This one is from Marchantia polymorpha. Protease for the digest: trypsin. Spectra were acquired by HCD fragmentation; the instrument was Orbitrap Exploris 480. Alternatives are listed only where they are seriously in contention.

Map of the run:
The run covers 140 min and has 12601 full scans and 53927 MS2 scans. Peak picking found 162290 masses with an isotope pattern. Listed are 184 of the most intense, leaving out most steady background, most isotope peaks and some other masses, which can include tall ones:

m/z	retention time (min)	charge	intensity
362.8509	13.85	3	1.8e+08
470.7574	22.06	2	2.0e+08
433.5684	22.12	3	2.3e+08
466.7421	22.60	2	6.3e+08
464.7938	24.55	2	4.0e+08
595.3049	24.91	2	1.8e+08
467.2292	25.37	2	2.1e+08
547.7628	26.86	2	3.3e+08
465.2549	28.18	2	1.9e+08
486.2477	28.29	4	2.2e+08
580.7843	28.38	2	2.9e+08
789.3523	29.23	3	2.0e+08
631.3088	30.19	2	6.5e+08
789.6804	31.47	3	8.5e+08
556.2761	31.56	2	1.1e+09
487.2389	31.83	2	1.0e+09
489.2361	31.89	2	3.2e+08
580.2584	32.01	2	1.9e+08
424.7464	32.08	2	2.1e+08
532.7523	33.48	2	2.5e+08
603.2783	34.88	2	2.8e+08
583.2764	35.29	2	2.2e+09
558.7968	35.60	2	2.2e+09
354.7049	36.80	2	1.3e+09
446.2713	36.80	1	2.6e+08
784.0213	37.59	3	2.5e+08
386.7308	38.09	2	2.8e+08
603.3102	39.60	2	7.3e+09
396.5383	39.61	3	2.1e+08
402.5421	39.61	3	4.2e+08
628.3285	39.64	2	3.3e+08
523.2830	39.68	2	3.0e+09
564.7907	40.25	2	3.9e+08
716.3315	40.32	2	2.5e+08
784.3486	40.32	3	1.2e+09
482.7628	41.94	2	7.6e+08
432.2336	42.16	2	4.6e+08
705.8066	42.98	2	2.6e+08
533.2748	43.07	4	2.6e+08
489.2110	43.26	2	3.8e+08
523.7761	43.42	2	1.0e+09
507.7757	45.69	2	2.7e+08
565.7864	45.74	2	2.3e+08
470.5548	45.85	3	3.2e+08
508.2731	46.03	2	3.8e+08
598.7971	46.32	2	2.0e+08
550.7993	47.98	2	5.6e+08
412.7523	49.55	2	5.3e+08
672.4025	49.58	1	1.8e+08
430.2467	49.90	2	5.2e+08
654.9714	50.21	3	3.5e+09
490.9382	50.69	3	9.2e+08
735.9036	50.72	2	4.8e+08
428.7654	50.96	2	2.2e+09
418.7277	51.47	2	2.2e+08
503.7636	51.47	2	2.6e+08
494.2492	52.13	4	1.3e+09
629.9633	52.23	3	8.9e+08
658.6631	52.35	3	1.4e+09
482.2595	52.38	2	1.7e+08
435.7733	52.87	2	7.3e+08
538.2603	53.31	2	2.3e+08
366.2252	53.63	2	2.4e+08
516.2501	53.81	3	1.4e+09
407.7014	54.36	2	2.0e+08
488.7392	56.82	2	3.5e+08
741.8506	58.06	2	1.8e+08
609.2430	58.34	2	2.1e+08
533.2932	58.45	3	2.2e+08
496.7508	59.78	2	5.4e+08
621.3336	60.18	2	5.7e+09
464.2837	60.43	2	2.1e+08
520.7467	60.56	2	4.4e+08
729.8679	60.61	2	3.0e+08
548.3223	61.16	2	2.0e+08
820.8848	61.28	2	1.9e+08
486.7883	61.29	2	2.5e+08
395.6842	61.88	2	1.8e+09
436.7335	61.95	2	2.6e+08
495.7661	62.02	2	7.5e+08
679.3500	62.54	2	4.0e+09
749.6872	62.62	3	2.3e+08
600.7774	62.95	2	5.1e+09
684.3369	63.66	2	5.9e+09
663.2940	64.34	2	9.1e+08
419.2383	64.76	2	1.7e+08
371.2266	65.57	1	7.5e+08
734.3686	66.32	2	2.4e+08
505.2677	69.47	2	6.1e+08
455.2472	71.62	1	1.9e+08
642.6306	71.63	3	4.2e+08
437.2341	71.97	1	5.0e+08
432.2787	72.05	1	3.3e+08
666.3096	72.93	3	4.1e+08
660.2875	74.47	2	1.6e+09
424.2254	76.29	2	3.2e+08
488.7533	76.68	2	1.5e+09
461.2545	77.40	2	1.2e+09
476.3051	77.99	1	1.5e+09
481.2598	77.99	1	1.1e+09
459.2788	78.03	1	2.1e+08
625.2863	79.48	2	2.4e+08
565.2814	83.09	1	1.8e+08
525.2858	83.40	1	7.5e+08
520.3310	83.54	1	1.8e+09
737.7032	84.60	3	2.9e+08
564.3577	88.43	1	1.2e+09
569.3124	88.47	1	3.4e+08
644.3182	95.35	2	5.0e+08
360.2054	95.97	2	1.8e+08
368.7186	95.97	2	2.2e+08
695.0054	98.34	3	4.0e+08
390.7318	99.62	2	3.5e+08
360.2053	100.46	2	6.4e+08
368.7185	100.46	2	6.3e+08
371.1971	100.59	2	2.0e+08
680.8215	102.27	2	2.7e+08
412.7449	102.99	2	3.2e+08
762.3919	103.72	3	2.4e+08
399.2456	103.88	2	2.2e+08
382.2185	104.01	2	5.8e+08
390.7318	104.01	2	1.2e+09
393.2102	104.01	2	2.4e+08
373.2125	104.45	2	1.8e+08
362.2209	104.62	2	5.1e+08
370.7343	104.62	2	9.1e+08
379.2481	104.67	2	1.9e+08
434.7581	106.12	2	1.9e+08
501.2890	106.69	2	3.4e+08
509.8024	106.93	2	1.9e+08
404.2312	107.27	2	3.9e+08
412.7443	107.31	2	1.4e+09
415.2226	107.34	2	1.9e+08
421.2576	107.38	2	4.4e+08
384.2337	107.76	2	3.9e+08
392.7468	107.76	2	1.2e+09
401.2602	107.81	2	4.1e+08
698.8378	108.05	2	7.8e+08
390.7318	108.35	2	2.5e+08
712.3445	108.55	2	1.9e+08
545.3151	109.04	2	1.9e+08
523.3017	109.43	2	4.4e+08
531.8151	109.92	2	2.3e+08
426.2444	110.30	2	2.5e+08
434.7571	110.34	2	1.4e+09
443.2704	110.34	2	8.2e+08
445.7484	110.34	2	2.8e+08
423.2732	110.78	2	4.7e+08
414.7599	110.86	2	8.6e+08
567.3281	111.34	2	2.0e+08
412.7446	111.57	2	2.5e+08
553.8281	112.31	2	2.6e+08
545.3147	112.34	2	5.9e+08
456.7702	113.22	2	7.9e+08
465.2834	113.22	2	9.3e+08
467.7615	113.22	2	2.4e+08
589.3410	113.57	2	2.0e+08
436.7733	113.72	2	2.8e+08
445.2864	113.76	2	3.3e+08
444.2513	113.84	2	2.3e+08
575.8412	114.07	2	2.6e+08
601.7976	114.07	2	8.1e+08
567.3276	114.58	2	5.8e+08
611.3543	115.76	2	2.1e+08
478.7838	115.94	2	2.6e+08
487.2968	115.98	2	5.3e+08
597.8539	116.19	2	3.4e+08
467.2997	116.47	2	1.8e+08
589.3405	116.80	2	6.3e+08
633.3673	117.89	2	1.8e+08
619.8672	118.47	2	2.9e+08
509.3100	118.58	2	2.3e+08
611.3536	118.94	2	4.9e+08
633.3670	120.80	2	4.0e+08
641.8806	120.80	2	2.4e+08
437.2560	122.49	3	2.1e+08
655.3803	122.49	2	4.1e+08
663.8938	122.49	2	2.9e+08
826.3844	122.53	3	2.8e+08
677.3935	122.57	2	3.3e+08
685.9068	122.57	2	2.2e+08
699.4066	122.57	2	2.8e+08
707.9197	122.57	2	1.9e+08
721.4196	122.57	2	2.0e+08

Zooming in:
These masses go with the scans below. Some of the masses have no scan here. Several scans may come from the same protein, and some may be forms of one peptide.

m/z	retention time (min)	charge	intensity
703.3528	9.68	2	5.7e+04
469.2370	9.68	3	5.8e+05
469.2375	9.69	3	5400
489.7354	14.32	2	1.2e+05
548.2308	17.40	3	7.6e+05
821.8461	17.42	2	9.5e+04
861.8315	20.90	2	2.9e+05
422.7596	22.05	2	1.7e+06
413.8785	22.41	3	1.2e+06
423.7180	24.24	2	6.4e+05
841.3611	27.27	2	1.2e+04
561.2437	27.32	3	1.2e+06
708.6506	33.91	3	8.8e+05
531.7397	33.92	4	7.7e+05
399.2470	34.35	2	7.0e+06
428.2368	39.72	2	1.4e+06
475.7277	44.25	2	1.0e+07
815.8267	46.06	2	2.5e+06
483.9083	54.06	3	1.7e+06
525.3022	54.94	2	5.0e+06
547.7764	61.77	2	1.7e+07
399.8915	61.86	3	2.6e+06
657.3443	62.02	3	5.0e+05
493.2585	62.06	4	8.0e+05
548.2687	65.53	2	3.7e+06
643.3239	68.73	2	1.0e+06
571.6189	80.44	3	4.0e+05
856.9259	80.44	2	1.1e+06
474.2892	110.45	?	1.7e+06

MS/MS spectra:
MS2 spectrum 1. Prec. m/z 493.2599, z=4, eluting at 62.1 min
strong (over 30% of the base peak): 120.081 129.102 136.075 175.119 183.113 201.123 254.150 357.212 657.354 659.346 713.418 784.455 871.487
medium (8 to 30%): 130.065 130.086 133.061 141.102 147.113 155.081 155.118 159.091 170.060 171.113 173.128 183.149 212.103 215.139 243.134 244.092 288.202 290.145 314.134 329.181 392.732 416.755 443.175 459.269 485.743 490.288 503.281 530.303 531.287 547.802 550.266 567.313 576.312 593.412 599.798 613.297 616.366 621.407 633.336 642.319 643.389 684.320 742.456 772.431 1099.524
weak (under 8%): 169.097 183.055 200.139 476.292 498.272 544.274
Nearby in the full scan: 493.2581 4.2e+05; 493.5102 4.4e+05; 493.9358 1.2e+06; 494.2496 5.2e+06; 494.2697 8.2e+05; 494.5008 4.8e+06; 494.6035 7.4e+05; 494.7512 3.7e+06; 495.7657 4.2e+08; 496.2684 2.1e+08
Assignments: 175.12 y1; 288.20 y2; 531.29 y4; 659.35 y5; 772.43 y6; 129.10 b2++; 544.27 b5; 657.35 b6; 329.18 b6++; 485.74 b9++; 1099.52 b10; 550.27 b10++; 599.80 b11++; 642.32 y5-NH3; 314.13 internal-PTD; 443.18 internal-PTDE
Possible peptides:
  KKN(+0.98)GDIPTDEVLQNEIR	95%

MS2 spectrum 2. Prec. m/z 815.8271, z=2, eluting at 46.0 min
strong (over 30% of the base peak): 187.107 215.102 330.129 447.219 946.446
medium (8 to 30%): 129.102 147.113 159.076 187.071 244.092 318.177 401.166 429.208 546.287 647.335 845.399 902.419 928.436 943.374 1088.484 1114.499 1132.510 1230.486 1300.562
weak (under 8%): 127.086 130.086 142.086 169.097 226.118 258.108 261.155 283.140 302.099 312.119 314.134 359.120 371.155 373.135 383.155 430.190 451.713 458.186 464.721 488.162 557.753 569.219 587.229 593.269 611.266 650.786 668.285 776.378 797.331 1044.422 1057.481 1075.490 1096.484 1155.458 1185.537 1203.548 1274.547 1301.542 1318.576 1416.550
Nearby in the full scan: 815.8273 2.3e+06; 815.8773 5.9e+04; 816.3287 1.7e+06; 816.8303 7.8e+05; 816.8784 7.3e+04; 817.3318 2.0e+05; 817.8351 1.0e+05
Assignments: 147.11 y1; 261.16 y2; 318.18 y3; 447.22 y4; 546.29 y5; 647.34 y6; 776.38 y7; 943.37 y8; 1044.42 y9; 1230.49 y11; 1416.55 y13; 215.10 b2; 330.13 b3; 401.17 b4; 458.19 b5; 587.23 b6; 129.10 y1-H2O; 130.09 y1-NH3; 429.21 y4-H2O; 430.19 y4-NH3; 845.40 y8-H3PO4; 946.45 y9-H3PO4; 1075.49 y10-H3PO4; 1155.46 y10-H2O; 1132.51 y11-H3PO4; 1203.55 y12-H3PO4; 1318.58 y13-H3PO4; 312.12 b3-H2O; 383.16 b4-H2O; 569.22 b6-H2O; 187.11 a2; 159.08 internal-DA-CO; 187.07 internal-DA; 244.09 internal-DAG; 258.11 internal-AGE; 373.14 internal-DAGE
Possible peptides:
  DVDAGETS(+79.97)ETVEGNK	99%

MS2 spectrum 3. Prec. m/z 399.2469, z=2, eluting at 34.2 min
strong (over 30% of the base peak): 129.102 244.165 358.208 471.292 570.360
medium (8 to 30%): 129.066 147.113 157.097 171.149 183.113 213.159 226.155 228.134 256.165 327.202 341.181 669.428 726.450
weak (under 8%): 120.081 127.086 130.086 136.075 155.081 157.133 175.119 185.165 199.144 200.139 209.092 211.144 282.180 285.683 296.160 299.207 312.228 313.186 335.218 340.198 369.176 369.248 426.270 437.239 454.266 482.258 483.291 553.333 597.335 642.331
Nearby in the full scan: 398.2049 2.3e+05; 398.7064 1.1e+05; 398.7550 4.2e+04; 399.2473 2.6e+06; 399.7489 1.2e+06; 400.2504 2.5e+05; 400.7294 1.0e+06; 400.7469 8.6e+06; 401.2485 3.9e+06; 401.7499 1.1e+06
Assignments: 147.11 y1; 244.17 y2; 358.21 y3; 471.29 y4; 570.36 y5; 285.68 y5++; 669.43 y6; 335.22 y6++; 726.45 y7; 129.07 b2; 228.13 b3; 327.20 b4; 129.10 y1-H2O; 130.09 y1-NH3; 226.16 y2-H2O; 340.20 y3-H2O; 341.18 y3-NH3; 454.27 y4-NH3; 553.33 y5-NH3; 200.14 a3; 299.21 a4; 157.10 internal-GV; 171.15 internal-VV-CO; 185.17 internal-VL-CO; 199.14 internal-VV; 213.16 internal-VL; 256.17 internal-GVV; 312.23 internal-VVL; 369.25 internal-GVVL; 426.27 internal-VVLN
Possible peptides:
  AGVVLNPK	99%

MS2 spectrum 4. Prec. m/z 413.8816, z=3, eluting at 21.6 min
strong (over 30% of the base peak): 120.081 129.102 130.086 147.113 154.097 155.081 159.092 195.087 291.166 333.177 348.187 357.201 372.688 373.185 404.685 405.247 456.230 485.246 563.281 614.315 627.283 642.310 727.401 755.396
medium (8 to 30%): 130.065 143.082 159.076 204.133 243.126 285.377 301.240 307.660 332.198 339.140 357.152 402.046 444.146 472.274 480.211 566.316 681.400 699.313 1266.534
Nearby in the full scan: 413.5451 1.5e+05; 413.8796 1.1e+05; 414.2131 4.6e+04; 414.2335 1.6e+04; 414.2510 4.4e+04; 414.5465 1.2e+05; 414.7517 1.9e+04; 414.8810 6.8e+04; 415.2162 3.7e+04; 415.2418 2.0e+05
Assignments: 147.11 y1; 204.13 y2; 291.17 y3; 348.19 y4; 485.25 y5; 243.13 y5++; 456.23 b4; 642.31 b5; 755.40 b6; 129.10 y1-H2O; 130.09 y1-NH3; 614.32 a5; 727.40 a6; 339.14 internal-HGSG; 159.09 immonium W
Possible peptides:
  RQGNWLHGSGK	99%

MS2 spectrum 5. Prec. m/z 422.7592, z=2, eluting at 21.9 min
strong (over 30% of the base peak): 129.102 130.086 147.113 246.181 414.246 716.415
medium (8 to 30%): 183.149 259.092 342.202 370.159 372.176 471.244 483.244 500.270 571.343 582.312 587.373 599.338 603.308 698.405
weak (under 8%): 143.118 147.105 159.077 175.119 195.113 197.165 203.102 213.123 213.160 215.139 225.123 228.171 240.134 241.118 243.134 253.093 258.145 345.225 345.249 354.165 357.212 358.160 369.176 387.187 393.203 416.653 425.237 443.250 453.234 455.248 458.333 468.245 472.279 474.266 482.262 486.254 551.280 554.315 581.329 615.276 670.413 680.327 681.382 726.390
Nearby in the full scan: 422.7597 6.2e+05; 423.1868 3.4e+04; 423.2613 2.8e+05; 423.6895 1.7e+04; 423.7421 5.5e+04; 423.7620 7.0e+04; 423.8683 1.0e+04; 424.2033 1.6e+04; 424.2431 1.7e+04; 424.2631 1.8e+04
Assignments: 147.11 y1; 246.18 y2; 345.25 y3; 458.33 y4; 587.37 y5; 716.42 y6; 258.15 b2; 387.19 b3; 500.27 b4; 599.34 b5; 698.41 b6; 129.10 y1-H2O; 130.09 y1-NH3; 228.17 y2-H2O; 240.13 b2-H2O; 241.12 b2-NH3; 369.18 b3-H2O; 370.16 b3-NH3; 482.26 b4-H2O; 483.24 b4-NH3; 581.33 b5-H2O; 582.31 b5-NH3; 681.38 b6-NH3; 472.28 a4; 571.34 a5; 670.41 a6; 414.25 precursor-NH3++; 213.16 internal-LV; 215.14 internal-EL-CO; 225.12 internal-EL-H2O; 243.13 internal-EL; 259.09 internal-EE; 342.20 internal-ELV; 354.17 internal-EEL-H2O; 372.18 internal-EEL; 471.24 internal-EELV
Possible peptides:
  KEELVVK	99%

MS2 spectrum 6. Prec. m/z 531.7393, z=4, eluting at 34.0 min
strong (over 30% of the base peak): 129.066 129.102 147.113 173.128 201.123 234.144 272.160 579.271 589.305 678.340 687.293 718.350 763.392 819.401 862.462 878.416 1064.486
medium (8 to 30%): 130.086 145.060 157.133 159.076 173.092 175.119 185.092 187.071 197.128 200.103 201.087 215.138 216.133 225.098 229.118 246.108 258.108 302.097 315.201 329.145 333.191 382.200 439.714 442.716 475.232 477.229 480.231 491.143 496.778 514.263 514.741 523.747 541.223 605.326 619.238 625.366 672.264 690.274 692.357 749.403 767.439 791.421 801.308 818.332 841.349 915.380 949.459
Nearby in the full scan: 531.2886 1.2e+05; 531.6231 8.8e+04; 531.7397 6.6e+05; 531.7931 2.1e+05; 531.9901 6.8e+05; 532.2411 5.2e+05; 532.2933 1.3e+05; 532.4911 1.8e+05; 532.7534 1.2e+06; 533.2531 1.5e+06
Assignments: 147.11 y1; 234.14 y2; 477.23 y4; 605.33 y5; 692.36 y6; 763.39 y7; 382.20 y7++; 878.42 y8; 439.71 y8++; 949.46 y9; 475.23 y9++; 1064.49 y10; 129.07 b2; 258.11 b3; 329.15 b4; 687.29 b7; 818.33 b8; 129.10 y1-H2O; 130.09 y1-NH3; 216.13 y2-H2O; 173.09 y3-H2O++; 801.31 b8-NH3; 302.10 internal-DAD; 491.14 internal-DDME
Possible peptides:
  GAEAKDDMEIDADASKNESK	99%

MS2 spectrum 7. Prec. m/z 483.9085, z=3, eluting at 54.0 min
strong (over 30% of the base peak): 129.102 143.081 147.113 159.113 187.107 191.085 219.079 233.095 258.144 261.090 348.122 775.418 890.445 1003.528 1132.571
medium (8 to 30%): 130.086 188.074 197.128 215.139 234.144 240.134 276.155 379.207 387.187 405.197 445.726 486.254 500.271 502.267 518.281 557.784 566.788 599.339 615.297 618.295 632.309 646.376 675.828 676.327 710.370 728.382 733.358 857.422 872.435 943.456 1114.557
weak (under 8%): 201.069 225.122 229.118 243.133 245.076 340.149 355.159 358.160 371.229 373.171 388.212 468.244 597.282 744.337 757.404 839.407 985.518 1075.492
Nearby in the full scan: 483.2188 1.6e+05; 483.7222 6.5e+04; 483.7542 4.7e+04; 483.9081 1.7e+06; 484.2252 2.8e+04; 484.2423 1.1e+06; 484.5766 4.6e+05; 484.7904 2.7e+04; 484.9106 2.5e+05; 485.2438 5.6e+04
Assignments: 147.11 y1; 276.16 y2; 405.20 y3; 518.28 y4; 646.38 y5; 775.42 y6; 388.21 y6++; 890.45 y7; 445.73 y7++; 1003.53 y8; 502.27 y8++; 1132.57 y9; 566.79 y9++; 632.31 y10++; 675.83 y11++; 187.11 b2; 129.10 y1-H2O; 130.09 y1-NH3; 258.14 y2-H2O; 387.19 y3-H2O; 500.27 y4-H2O; 757.40 y6-H2O; 379.21 y6-H2O++; 872.44 y7-H2O; 985.52 y8-H2O; 1114.56 y9-H2O; 557.78 y9-H2O++; 159.11 a2; 191.09 internal-SM-CO; 201.07 internal-SM-H2O; 215.14 internal-EI-CO; 219.08 internal-SM; 225.12 internal-EI-H2O; 229.12 internal-ID; 233.10 internal-ME-CO; 243.13 internal-EI; 245.08 internal-DE; 261.09 internal-ME; 340.15 internal-EID-H2O; 348.12 internal-SME; 355.16 internal-DEK-H2O; 358.16 internal-EID; 371.23 internal-EKI; 373.17 internal-DEK; 486.25 internal-IDEK; 676.33 y11++ M+1
Possible peptides:
  VSMEIDEKIEEK	99%

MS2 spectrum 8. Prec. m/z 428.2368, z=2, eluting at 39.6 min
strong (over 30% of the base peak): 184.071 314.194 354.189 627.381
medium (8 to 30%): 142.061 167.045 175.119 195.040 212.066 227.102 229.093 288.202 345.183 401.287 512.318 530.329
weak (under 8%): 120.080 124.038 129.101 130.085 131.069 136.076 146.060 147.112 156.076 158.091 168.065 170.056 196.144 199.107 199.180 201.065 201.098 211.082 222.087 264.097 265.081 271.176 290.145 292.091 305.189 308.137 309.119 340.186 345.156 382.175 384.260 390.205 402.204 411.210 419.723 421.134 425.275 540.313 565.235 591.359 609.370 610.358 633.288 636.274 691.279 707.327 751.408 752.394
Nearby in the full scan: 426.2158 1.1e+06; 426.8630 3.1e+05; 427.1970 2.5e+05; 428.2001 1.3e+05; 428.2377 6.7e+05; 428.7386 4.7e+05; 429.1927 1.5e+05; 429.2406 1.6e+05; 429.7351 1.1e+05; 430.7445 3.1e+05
Assignments: 175.12 y1; 288.20 y2; 401.29 y3; 530.33 y4; 627.38 y5; 314.19 y5++; 229.09 b2; 158.09 y1-NH3; 271.18 y2-NH3; 384.26 y3-NH3; 512.32 y4-H2O; 609.37 y5-H2O; 610.36 y5-NH3; 305.19 y5-H2O++; 211.08 b2-H2O; 212.07 b2-NH3; 308.14 b3-H2O; 309.12 b3-NH3; 201.10 a2; 419.72 precursor-NH3++; 199.11 internal-PE-CO; 227.10 internal-PE; 340.19 internal-PEL
Possible peptides:
  NNPELLR	99%

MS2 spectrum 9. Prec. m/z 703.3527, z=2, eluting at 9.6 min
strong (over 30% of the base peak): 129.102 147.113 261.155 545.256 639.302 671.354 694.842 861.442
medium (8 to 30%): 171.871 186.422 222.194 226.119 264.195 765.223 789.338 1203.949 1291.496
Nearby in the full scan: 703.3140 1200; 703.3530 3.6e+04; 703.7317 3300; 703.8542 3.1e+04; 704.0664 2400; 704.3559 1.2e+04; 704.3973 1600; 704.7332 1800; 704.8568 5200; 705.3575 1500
Assignments: 147.11 y1; 261.16 y2; 861.44 y7; 639.30 y11++; 545.26 b5; 789.34 b7; 129.10 y1-H2O; 671.35 precursor-CH4SO++; 694.84 precursor-NH3++
Possible peptides:
  KGTEEPM(+15.99)KEVNK	90%

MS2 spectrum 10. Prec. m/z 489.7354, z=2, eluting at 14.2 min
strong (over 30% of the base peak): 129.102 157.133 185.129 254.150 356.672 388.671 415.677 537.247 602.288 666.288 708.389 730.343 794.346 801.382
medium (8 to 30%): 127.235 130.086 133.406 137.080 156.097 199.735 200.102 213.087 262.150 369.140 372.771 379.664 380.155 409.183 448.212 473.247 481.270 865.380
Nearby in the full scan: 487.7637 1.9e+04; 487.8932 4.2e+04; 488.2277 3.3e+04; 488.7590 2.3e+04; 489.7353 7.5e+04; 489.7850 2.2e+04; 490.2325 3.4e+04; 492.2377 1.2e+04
Assignments: 262.15 y2; 409.18 y3; 537.25 y4; 666.29 y5; 794.35 y6; 865.38 y7; 185.13 b2; 473.25 y4-CH4SO; 602.29 y5-CH4SO; 730.34 y6-CH4SO; 388.67 y6-H2O++; 801.38 y7-CH4SO; 157.13 a2
Possible peptides:
  LAQEQM(+15.99)SR	99%

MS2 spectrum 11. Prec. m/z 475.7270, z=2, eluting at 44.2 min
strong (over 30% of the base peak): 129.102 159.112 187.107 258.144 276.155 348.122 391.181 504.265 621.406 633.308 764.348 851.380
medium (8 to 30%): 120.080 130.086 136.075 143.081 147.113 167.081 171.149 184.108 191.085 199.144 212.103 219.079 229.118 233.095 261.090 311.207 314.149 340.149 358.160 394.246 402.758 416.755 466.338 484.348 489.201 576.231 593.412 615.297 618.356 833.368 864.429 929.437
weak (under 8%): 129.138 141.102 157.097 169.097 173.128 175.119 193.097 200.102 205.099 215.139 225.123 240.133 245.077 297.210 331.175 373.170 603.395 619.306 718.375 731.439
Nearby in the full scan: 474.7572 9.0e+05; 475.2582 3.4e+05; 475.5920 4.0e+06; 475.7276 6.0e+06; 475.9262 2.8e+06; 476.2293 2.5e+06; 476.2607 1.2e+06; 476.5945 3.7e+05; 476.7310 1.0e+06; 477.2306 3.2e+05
Relative to scan 7, this peptide measures about 499.26 Da lighter. Recurring here: that scan's b2, y1 and y2. Moved by the same mass: that scan's y7 to 391.18 (y3 here), y8 to 504.27 (y4 here), y9 to 633.31 (y5 here).
Assignments: 147.11 y1; 276.16 y2; 391.18 y3; 504.27 y4; 633.31 y5; 764.35 y6; 851.38 y7; 187.11 b2; 129.10 y1-H2O; 130.09 y1-NH3; 258.14 y2-H2O; 373.17 y3-H2O; 615.30 y5-H2O; 833.37 y7-H2O; 169.10 b2-H2O; 159.11 a2; 191.09 internal-SM-CO; 219.08 internal-SM; 229.12 internal-ID; 233.10 internal-ME-CO; 245.08 internal-DE; 261.09 internal-ME; 340.15 internal-EID-H2O; 348.12 internal-SME; 358.16 internal-EID; 489.20 internal-MEID
Possible peptides:
  VSMEIDEK	99%

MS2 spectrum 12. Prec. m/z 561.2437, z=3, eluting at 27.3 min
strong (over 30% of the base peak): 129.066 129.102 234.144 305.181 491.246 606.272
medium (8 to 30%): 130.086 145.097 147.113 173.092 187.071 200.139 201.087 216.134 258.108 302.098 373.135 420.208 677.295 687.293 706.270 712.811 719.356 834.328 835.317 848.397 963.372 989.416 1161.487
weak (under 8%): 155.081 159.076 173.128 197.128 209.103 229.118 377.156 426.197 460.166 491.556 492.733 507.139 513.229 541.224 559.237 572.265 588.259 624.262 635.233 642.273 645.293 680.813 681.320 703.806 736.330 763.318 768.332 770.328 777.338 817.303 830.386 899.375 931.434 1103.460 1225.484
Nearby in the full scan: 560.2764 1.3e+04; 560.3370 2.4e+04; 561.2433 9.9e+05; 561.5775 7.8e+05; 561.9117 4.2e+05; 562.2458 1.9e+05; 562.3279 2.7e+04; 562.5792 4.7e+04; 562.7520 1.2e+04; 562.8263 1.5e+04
Relative to scan 6, the neutral mass is about 442.22 Da lighter. Recurring here: scan 6's b2, b3, b7, y1 and y2.
Assignments: 147.11 y1; 234.14 y2; 305.18 y3; 420.21 y4; 491.25 y5; 606.27 y6; 719.36 y7; 848.40 y8; 1225.48 y11; 677.30 y12++; 712.81 y13++; 777.34 y14++; 129.07 b2; 258.11 b3; 572.27 b6; 687.29 b7; 834.33 b8; 963.37 b9; 129.10 y1-H2O; 130.09 y1-NH3; 216.13 y2-H2O; 588.26 y6-H2O; 830.39 y8-H2O; 931.43 y9-CH4SO; 1161.49 y11-CH4SO; 645.29 y12-CH4SO++; 680.81 y13-CH4SO++; 703.81 y13-H2O++; 768.33 y14-H2O++; 770.33 b8-CH4SO; 817.30 b8-NH3; 899.38 b9-CH4SO; 159.08 internal-AS; 173.09 internal-AE-CO; 187.07 internal-DA; 200.14 internal-AK; 201.09 internal-AE; 229.12 internal-ID; 302.10 internal-DAD; 373.14 internal-DADA; 507.14 internal-DDM(+15.99)E; 681.32 y13-CH4SO++ M+1
Possible peptides:
  GAEAKDDM(+15.99)EIDADASK	99%

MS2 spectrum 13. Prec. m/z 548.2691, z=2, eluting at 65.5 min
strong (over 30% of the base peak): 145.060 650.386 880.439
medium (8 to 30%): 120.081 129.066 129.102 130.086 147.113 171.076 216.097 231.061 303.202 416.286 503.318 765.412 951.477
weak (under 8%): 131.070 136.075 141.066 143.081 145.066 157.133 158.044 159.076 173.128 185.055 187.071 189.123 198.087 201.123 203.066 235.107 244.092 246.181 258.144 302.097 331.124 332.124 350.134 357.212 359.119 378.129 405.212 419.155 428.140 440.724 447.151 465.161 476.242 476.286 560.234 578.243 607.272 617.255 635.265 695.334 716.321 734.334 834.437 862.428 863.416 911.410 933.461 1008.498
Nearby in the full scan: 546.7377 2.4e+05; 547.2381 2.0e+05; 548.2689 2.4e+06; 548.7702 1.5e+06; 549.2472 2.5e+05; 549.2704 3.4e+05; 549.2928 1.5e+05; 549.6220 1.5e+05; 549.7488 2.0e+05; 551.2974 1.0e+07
Assignments: 147.11 y1; 246.18 y2; 303.20 y3; 416.29 y4; 503.32 y5; 650.39 y6; 765.41 y7; 880.44 y8; 440.72 y8++; 951.48 y9; 476.24 y9++; 1008.50 y10; 145.06 b2; 216.10 b3; 331.12 b4; 129.10 y1-H2O; 130.09 y1-NH3; 862.43 y8-H2O; 863.42 y8-NH3; 933.46 y9-H2O; 198.09 b3-H2O; 428.14 b5-H2O; 129.07 internal-GA; 159.08 internal-AN(+0.98)-CO; 173.13 internal-SL-CO; 187.07 internal-AN(+0.98); 201.12 internal-SL; 203.07 internal-N(+0.98)D-CO; 231.06 internal-N(+0.98)D; 235.11 internal-FS; 244.09 internal-GAN(+0.98); 258.14 internal-SLG; 302.10 internal-AN(+0.98)D; 332.12 internal-DFS-H2O; 350.13 internal-DFS; 357.21 internal-SLGV; 359.12 internal-GAN(+0.98)D; 378.13 internal-N(+0.98)DF; 405.21 internal-FSLG; 465.16 internal-N(+0.98)DFS; 120.08 immonium F
Possible peptides:
  SGAN(+0.98)DFSLGVK	99%

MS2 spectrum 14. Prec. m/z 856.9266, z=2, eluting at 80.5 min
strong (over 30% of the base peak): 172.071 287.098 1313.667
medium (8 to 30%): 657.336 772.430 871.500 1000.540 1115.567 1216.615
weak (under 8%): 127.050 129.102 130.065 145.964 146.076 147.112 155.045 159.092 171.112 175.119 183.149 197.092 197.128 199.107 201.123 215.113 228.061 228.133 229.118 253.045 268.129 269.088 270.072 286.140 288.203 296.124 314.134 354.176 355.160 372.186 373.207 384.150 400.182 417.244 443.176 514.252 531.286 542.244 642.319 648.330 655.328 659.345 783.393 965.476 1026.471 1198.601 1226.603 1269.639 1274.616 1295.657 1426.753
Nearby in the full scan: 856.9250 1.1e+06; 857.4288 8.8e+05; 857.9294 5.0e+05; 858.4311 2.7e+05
Compared with scan 1, the neutral mass is about 257.17 Da lighter. Shared peaks include that scan's y1, y2, y4, y5 and y6. Shifted by that mass: that scan's b5 to 287.10 (b3 here), b6 to 400.18 (b4 here).
Assignments: 175.12 y1; 288.20 y2; 417.24 y3; 531.29 y4; 659.35 y5; 772.43 y6; 871.50 y7; 1000.54 y8; 1115.57 y9; 1216.62 y10; 1313.67 y11; 657.34 y11++; 1426.75 y12; 172.07 b2; 287.10 b3; 400.18 b4; 642.32 y5-NH3; 1198.60 y10-H2O; 1295.66 y11-H2O; 648.33 y11-H2O++; 155.05 b2-NH3; 269.09 b3-H2O; 270.07 b3-NH3; 372.19 a4; 171.11 internal-PT-CO; 199.11 internal-PT; 201.12 internal-DI-CO; 229.12 internal-DI; 286.14 internal-GDI; 296.12 internal-PTD-H2O; 314.13 internal-PTD; 443.18 internal-PTDE; 542.24 internal-PTDEV; 655.33 internal-PTDEVL
Possible peptides:
  NGDIPTDEVLQNEIR	99%

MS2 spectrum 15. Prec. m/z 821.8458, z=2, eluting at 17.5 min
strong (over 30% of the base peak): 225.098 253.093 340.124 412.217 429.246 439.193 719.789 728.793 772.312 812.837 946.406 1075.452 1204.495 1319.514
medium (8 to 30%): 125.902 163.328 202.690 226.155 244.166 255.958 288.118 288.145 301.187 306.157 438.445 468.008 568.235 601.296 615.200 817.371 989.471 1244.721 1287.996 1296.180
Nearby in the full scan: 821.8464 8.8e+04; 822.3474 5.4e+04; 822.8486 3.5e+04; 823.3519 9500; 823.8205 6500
Assignments: 244.17 y2; 301.19 y3; 429.25 y4; 601.30 y6; 817.37 y8; 946.41 y9; 1075.45 y10; 1204.50 y11; 1319.51 y12; 728.79 y13++; 772.31 y14++; 439.19 b4; 568.24 b5; 226.16 y2-H2O; 412.22 y4-NH3; 719.79 y13-H2O++; 306.16 b3-H2O; 812.84 precursor-H2O++; 225.10 internal-SH; 253.09 internal-HD; 340.12 internal-SHD
Possible peptides:
  VSHDEEESEGDQGPK	99%

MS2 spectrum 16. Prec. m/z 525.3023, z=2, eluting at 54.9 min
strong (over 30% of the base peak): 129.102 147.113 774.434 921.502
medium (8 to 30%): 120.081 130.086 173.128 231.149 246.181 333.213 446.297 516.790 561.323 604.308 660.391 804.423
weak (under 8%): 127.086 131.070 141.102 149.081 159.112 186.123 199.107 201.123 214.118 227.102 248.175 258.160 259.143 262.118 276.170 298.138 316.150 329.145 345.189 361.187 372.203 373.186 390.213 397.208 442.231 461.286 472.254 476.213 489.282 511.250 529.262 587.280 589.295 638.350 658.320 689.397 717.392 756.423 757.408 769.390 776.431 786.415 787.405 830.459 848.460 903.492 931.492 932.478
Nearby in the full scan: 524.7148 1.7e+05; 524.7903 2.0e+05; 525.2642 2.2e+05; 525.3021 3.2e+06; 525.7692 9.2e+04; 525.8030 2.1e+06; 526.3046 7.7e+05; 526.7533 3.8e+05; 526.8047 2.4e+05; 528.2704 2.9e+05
Assignments: 147.11 y1; 246.18 y2; 333.21 y3; 446.30 y4; 561.32 y5; 660.39 y6; 774.43 y7; 921.50 y8; 276.17 b2; 390.21 b3; 489.28 b4; 604.31 b5; 717.39 b6; 804.42 b7; 903.49 b8; 129.10 y1-H2O; 130.09 y1-NH3; 756.42 y7-H2O; 757.41 y7-NH3; 258.16 b2-H2O; 259.14 b2-NH3; 372.20 b3-H2O; 373.19 b3-NH3; 472.25 b4-NH3; 587.28 b5-NH3; 786.42 b7-H2O; 787.41 b7-NH3; 248.18 a2; 461.29 a4; 689.40 a6; 776.43 a7; 516.79 precursor-NH3++; 173.13 internal-LS-CO; 186.12 internal-NV-CO; 201.12 internal-LS; 214.12 internal-NV; 262.12 internal-FN; 298.14 internal-DLS-H2O; 316.15 internal-DLS; 329.15 internal-NVD; 361.19 internal-FNV; 442.23 internal-NVDL; 476.21 internal-FNVD; 120.08 immonium F
Possible peptides:
  KFNVDLSVK	99%

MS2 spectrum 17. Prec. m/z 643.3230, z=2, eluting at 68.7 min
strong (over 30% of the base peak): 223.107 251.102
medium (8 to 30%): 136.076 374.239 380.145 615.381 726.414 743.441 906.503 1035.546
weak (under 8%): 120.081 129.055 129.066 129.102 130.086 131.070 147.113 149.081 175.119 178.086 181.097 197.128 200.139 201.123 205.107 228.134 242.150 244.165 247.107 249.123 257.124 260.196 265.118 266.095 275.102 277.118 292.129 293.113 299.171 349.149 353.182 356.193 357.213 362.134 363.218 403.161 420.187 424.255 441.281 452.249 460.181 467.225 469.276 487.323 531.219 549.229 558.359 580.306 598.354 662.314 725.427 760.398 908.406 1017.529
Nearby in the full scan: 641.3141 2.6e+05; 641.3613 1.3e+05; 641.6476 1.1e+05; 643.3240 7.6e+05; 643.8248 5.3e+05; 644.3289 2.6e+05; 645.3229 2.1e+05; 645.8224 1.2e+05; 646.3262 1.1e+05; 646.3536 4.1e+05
Assignments: 147.11 y1; 260.20 y2; 374.24 y3; 487.32 y4; 558.36 y5; 615.38 y6; 743.44 y7; 906.50 y8; 1035.55 y9; 251.10 b2; 380.15 b3; 129.10 y1-H2O; 130.09 y1-NH3; 357.21 y3-NH3; 598.35 y6-NH3; 726.41 y7-NH3; 1017.53 y9-H2O; 362.13 b3-H2O; 223.11 a2; 129.07 internal-GA; 200.14 internal-LN-CO; 228.13 internal-LN; 242.15 internal-GAL; 257.12 internal-QGA; 265.12 internal-YE-CO; 275.10 internal-YE-H2O; 292.13 internal-YQ; 293.11 internal-YE; 299.17 internal-ALN; 349.15 internal-YQG; 356.19 internal-GALN; 420.19 internal-YQGA; 136.08 immonium Y
Possible peptides:
  SYEYQGALNLK	99%

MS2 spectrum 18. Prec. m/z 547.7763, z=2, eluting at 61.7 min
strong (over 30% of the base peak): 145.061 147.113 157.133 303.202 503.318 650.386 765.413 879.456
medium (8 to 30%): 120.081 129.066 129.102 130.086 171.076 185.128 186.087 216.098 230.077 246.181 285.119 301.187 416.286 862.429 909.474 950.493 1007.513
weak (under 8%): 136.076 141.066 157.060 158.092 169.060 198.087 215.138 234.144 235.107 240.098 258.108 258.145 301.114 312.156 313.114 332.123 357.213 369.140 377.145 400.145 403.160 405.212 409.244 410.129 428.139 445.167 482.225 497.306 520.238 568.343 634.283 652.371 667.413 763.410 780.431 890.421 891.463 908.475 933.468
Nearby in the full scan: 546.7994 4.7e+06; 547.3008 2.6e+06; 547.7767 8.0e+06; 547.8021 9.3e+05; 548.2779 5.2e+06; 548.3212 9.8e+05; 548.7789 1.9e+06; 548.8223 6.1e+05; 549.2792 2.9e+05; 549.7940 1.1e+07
Relative to scan 13, the neutral mass is about 0.99 Da lighter. Recurring here: scan 13's b3, y1, y2, y3, y4, y5, y6 and y7. Moved by the same mass: that scan's y8 to 879.46, y9 to 950.49, y10 to 1007.51.
Assignments: 147.11 y1; 246.18 y2; 303.20 y3; 416.29 y4; 503.32 y5; 650.39 y6; 765.41 y7; 879.46 y8; 950.49 y9; 1007.51 y10; 145.06 b2; 216.10 b3; 445.17 b5; 129.10 y1-H2O; 130.09 y1-NH3; 862.43 y8-NH3; 933.47 y9-NH3; 198.09 b3-H2O; 313.11 b4-NH3; 428.14 b5-NH3; 129.07 internal-GA; 158.09 internal-AN-CO; 186.09 internal-AN; 230.08 internal-ND; 235.11 internal-FS; 258.15 internal-SLG; 301.11 internal-AND; 357.21 internal-SLGV; 377.15 internal-NDF; 405.21 internal-FSLG; 120.08 immonium F
Possible peptides:
  SGANDFSLGVK	99%

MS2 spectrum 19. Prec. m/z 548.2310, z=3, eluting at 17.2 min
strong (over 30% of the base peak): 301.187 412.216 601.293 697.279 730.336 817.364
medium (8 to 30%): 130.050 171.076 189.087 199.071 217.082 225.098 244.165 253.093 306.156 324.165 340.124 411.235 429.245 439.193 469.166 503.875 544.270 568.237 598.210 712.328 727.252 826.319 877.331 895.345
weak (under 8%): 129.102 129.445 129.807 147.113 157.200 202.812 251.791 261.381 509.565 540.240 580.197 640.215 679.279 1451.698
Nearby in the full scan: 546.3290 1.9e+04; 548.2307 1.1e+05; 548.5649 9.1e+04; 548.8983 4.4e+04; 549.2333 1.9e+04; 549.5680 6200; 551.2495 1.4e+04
The same neutral mass as scan 15, at another charge and at about the same time. Recurring here: that scan's b4, b5, y2, y3, y4, y6 and y8.
Assignments: 147.11 y1; 244.17 y2; 301.19 y3; 429.25 y4; 544.27 y5; 601.29 y6; 730.34 y7; 817.36 y8; 324.17 b3; 439.19 b4; 568.24 b5; 697.28 b6; 826.32 b7; 129.10 y1-H2O; 411.24 y4-H2O; 412.22 y4-NH3; 712.33 y7-H2O; 306.16 b3-H2O; 895.35 b8-H2O; 540.24 a5; 189.09 internal-ES-CO; 199.07 internal-ES-H2O; 217.08 internal-ES; 225.10 internal-SH; 253.09 internal-HD; 340.12 internal-SHD; 469.17 internal-SHDE
Possible peptides:
  VSHDEEESEGDQGPK	99%

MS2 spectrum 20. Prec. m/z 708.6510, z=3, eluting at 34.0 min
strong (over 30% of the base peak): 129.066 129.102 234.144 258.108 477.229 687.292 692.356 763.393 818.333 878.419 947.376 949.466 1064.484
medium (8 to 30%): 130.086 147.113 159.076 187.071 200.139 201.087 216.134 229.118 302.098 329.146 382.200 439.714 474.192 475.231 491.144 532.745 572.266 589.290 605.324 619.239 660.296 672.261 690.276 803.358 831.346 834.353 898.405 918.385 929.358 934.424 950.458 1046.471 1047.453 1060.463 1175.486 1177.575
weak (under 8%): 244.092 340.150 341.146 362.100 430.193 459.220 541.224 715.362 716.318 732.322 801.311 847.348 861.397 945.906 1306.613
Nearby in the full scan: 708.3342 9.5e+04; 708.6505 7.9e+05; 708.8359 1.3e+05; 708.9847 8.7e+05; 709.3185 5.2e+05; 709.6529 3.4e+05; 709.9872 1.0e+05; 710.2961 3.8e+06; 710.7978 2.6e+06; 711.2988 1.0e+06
Same neutral mass as scan 6, at another charge and at about the same time. Recurring here: scan 6's y5, y6, y7, y7++, y8, y8++, y9++ and y10.
Assignments: 147.11 y1; 234.14 y2; 477.23 y4; 605.32 y5; 692.36 y6; 763.39 y7; 382.20 y7++; 878.42 y8; 439.71 y8++; 475.23 y9++; 1064.48 y10; 532.75 y10++; 1177.58 y11; 589.29 y11++; 1306.61 y12; 834.35 y15++; 898.41 y16++; 129.07 b2; 258.11 b3; 329.15 b4; 572.27 b6; 687.29 b7; 818.33 b8; 947.38 b9; 474.19 b9++; 1060.46 b10; 1175.49 b11; 945.91 b18++; 129.10 y1-H2O; 130.09 y1-NH3; 216.13 y2-H2O; 459.22 y4-H2O; 861.40 y8-NH3; 1046.47 y10-H2O; 1047.45 y10-NH3; 801.31 b8-NH3; 929.36 b9-H2O; 159.08 internal-AS; 187.07 internal-DA; 200.14 internal-AK; 201.09 internal-AE; 229.12 internal-ID; 244.09 internal-NE; 302.10 internal-DAD; 362.10 internal-DDM; 430.19 internal-AKDD; 491.14 internal-DDME
Possible peptides:
  GAEAKDDMEIDADASKNESK	99%

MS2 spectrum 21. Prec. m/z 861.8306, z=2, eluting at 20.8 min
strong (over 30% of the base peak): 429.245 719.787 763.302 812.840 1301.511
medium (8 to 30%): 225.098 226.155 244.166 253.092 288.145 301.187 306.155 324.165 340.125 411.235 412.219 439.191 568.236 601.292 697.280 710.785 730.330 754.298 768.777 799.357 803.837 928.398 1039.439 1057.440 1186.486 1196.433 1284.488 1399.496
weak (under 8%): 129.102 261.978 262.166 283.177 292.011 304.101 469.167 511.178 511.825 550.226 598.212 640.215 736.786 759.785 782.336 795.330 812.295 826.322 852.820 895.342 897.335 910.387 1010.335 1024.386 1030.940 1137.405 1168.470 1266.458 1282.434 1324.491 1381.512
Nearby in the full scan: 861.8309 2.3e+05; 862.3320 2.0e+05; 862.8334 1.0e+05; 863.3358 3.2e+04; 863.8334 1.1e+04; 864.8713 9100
Against scan 15, this peptide measures about 79.97 Da heavier. Shared peaks include that scan's b4, b5, y2, y3, y4 and y6. Shifted by that mass, divided by the ion's charge: that scan's y8 to 897.34, y12 to 1399.50, y13++ to 768.78, y14++ to 812.30.
Assignments: 244.17 y2; 301.19 y3; 429.25 y4; 601.29 y6; 730.33 y7; 897.34 y8; 1399.50 y12; 768.78 y13++; 812.30 y14++; 324.17 b3; 439.19 b4; 568.24 b5; 697.28 b6; 826.32 b7; 129.10 y1-H2O; 226.16 y2-H2O; 283.18 y3-H2O; 411.24 y4-H2O; 412.22 y4-NH3; 799.36 y8-H3PO4; 928.40 y9-H3PO4; 1057.44 y10-H3PO4; 1137.41 y10-H2O; 1186.49 y11-H3PO4; 1266.46 y11-H2O; 1301.51 y12-H3PO4; 719.79 y13-H3PO4++; 763.30 y14-H3PO4++; 306.16 b3-H2O; 550.23 b5-H2O; 895.34 b8-H3PO4; 1024.39 b9-H3PO4; 1196.43 b11-H3PO4; 1324.49 b12-H3PO4; 1381.51 b13-H3PO4; 812.84 precursor-H3PO4++; 852.82 precursor-H2O++; 225.10 internal-SH; 253.09 internal-HD; 340.13 internal-SHD; 469.17 internal-SHDE; 511.18 internal-HDEE
Possible peptides:
  VSHDEEES(+79.97)EGDQGPK	99%

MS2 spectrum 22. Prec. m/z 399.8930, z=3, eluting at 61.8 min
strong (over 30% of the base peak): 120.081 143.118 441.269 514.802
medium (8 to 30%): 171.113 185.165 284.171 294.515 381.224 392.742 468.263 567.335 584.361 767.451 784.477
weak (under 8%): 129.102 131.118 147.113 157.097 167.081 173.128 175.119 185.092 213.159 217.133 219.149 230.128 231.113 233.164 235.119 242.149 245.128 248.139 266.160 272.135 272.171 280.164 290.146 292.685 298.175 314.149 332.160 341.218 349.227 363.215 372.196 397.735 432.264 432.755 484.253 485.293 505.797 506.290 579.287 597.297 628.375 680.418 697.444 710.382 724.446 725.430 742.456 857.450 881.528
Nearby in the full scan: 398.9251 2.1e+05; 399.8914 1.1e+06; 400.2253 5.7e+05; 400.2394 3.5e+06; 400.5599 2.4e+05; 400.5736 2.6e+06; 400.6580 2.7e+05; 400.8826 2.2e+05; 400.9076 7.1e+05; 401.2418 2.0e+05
Assignments: 147.11 y1; 284.17 y2; 381.22 y3; 597.30 y5; 710.38 y6; 857.45 y7; 213.16 b2; 341.22 b3; 129.10 y1-H2O; 266.16 y2-H2O; 363.22 y3-H2O; 579.29 y5-H2O; 290.15 y5-H2O++; 484.25 y8-H2O++; 185.17 a2; 120.08 immonium F
Possible peptides:
  VLQFLESPHK	99%

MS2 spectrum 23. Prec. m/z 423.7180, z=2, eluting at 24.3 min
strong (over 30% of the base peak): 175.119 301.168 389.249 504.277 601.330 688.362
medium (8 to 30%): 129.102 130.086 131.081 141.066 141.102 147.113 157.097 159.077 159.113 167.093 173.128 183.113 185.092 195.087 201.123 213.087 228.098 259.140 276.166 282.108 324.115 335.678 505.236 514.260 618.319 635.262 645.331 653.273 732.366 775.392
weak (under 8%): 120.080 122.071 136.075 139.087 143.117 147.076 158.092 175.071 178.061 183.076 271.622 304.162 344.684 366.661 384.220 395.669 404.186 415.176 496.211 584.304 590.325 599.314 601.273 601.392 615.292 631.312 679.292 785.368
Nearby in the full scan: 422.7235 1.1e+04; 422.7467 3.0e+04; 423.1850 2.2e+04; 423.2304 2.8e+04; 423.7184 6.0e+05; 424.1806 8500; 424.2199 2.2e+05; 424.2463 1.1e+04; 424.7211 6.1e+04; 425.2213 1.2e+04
Assignments: 175.12 y1; 276.17 y2; 389.25 y3; 504.28 y4; 601.33 y5; 301.17 y5++; 688.36 y6; 344.68 y6++; 775.39 y7; 159.08 b2; 158.09 y1-NH3; 259.14 y2-NH3; 584.30 y5-NH3; 335.68 y6-H2O++; 141.07 b2-H2O; 228.10 b3-H2O; 131.08 a2; 147.08 internal-SS-CO; 157.10 internal-SP-CO; 175.07 internal-SS; 185.09 internal-SP; 213.09 internal-PD
Possible peptides:
  ASSPDITR	99%

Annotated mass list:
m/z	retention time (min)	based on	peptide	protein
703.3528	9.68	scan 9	KGTEEPM(+15.99)KEVNK	DEK-C domain-containing protein (A0A176VFR9)
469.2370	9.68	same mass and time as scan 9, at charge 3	KGTEEPM(+15.99)KEVNK	DEK-C domain-containing protein (A0A176VFR9)
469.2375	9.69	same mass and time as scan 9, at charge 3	KGTEEPM(+15.99)KEVNK	DEK-C domain-containing protein (A0A176VFR9)
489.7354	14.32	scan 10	LAQEQM(+15.99)SR	Uncharacterized protein (A0A2R6WLH9)
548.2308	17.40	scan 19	VSHDEEESEGDQGPK	DEK-C domain-containing protein (A0A176VFR9)
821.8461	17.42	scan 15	VSHDEEESEGDQGPK	DEK-C domain-containing protein (A0A176VFR9)
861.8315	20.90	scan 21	VSHDEEES(+79.97)EGDQGPK	DEK-C domain-containing protein (A0A176VFR9)
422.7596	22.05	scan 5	KEELVVK	DEK-C domain-containing protein (A0A176VFR9)
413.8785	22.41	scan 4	RQGNWLHGSGK	Uncharacterized protein (A0A2R6WLH9)
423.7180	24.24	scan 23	ASSPDITR	DEK-C domain-containing protein (A0A176VFR9)
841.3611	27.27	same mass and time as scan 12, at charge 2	GAEAKDDM(+15.99)EIDADASK	DEK-C domain-containing protein (A0A176VFR9)
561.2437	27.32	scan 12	GAEAKDDM(+15.99)EIDADASK	DEK-C domain-containing protein (A0A176VFR9)
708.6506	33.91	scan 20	GAEAKDDMEIDADASKNESK	DEK-C domain-containing protein (A0A176VFR9)
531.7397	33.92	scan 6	GAEAKDDMEIDADASKNESK	DEK-C domain-containing protein (A0A176VFR9)
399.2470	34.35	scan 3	AGVVLNPK	DEK-C domain-containing protein (A0A176VFR9)
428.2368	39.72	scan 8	NNPELLR	Uncharacterized protein (A0A2R6WLH9)
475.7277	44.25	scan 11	VSMEIDEK	DEK-C domain-containing protein (A0A176VFR9)
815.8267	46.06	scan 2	DVDAGETS(+79.97)ETVEGNK	DEK-C domain-containing protein (A0A176VFR9)
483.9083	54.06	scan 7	VSMEIDEKIEEK	DEK-C domain-containing protein (A0A176VFR9)
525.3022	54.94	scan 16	KFNVDLSVK	DEK-C domain-containing protein (A0A176VFR9)
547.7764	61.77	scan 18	SGANDFSLGVK	DEK-C domain-containing protein (A0A176VFR9)
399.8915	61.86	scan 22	VLQFLESPHK	DEK-C domain-containing protein (A0A176VFR9)
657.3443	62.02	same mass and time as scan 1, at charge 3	KKN(+0.98)GDIPTDEVLQNEIR	DEK-C domain-containing protein (A0A176VFR9)
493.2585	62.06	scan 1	KKN(+0.98)GDIPTDEVLQNEIR	DEK-C domain-containing protein (A0A176VFR9)
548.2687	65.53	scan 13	SGAN(+0.98)DFSLGVK	DEK-C domain-containing protein (A0A176VFR9)
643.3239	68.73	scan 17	SYEYQGALNLK	Uncharacterized protein (A0A2R6WLH9)
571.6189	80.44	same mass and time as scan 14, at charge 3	NGDIPTDEVLQNEIR	DEK-C domain-containing protein (A0A176VFR9)
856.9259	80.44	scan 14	NGDIPTDEVLQNEIR	DEK-C domain-containing protein (A0A176VFR9)
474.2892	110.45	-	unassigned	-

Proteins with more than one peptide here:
- Scans 1, 2, 3, 5, 6, 7, 9, 11, 12, 13, 14, 15, 16, 18, 19, 20, 21, 22 and 23: 15 peptides of DEK-C domain-containing protein (AXG93_2958s1190, A0A176VFR9). These scans cover residues 76-87, 122-141, 149-160, 173-180, 354-370, 494-508, 517-527, 531-538, 619-635, 661-669 and 752-766 of its 798 residues.
- Scans 4, 8, 10 and 17: 4 peptides of Uncharacterized protein (MARPO_0077s0006, A0A2R6WLH9). These scans cover residues 12-19, 34-40 and 96-117 of its 536 residues.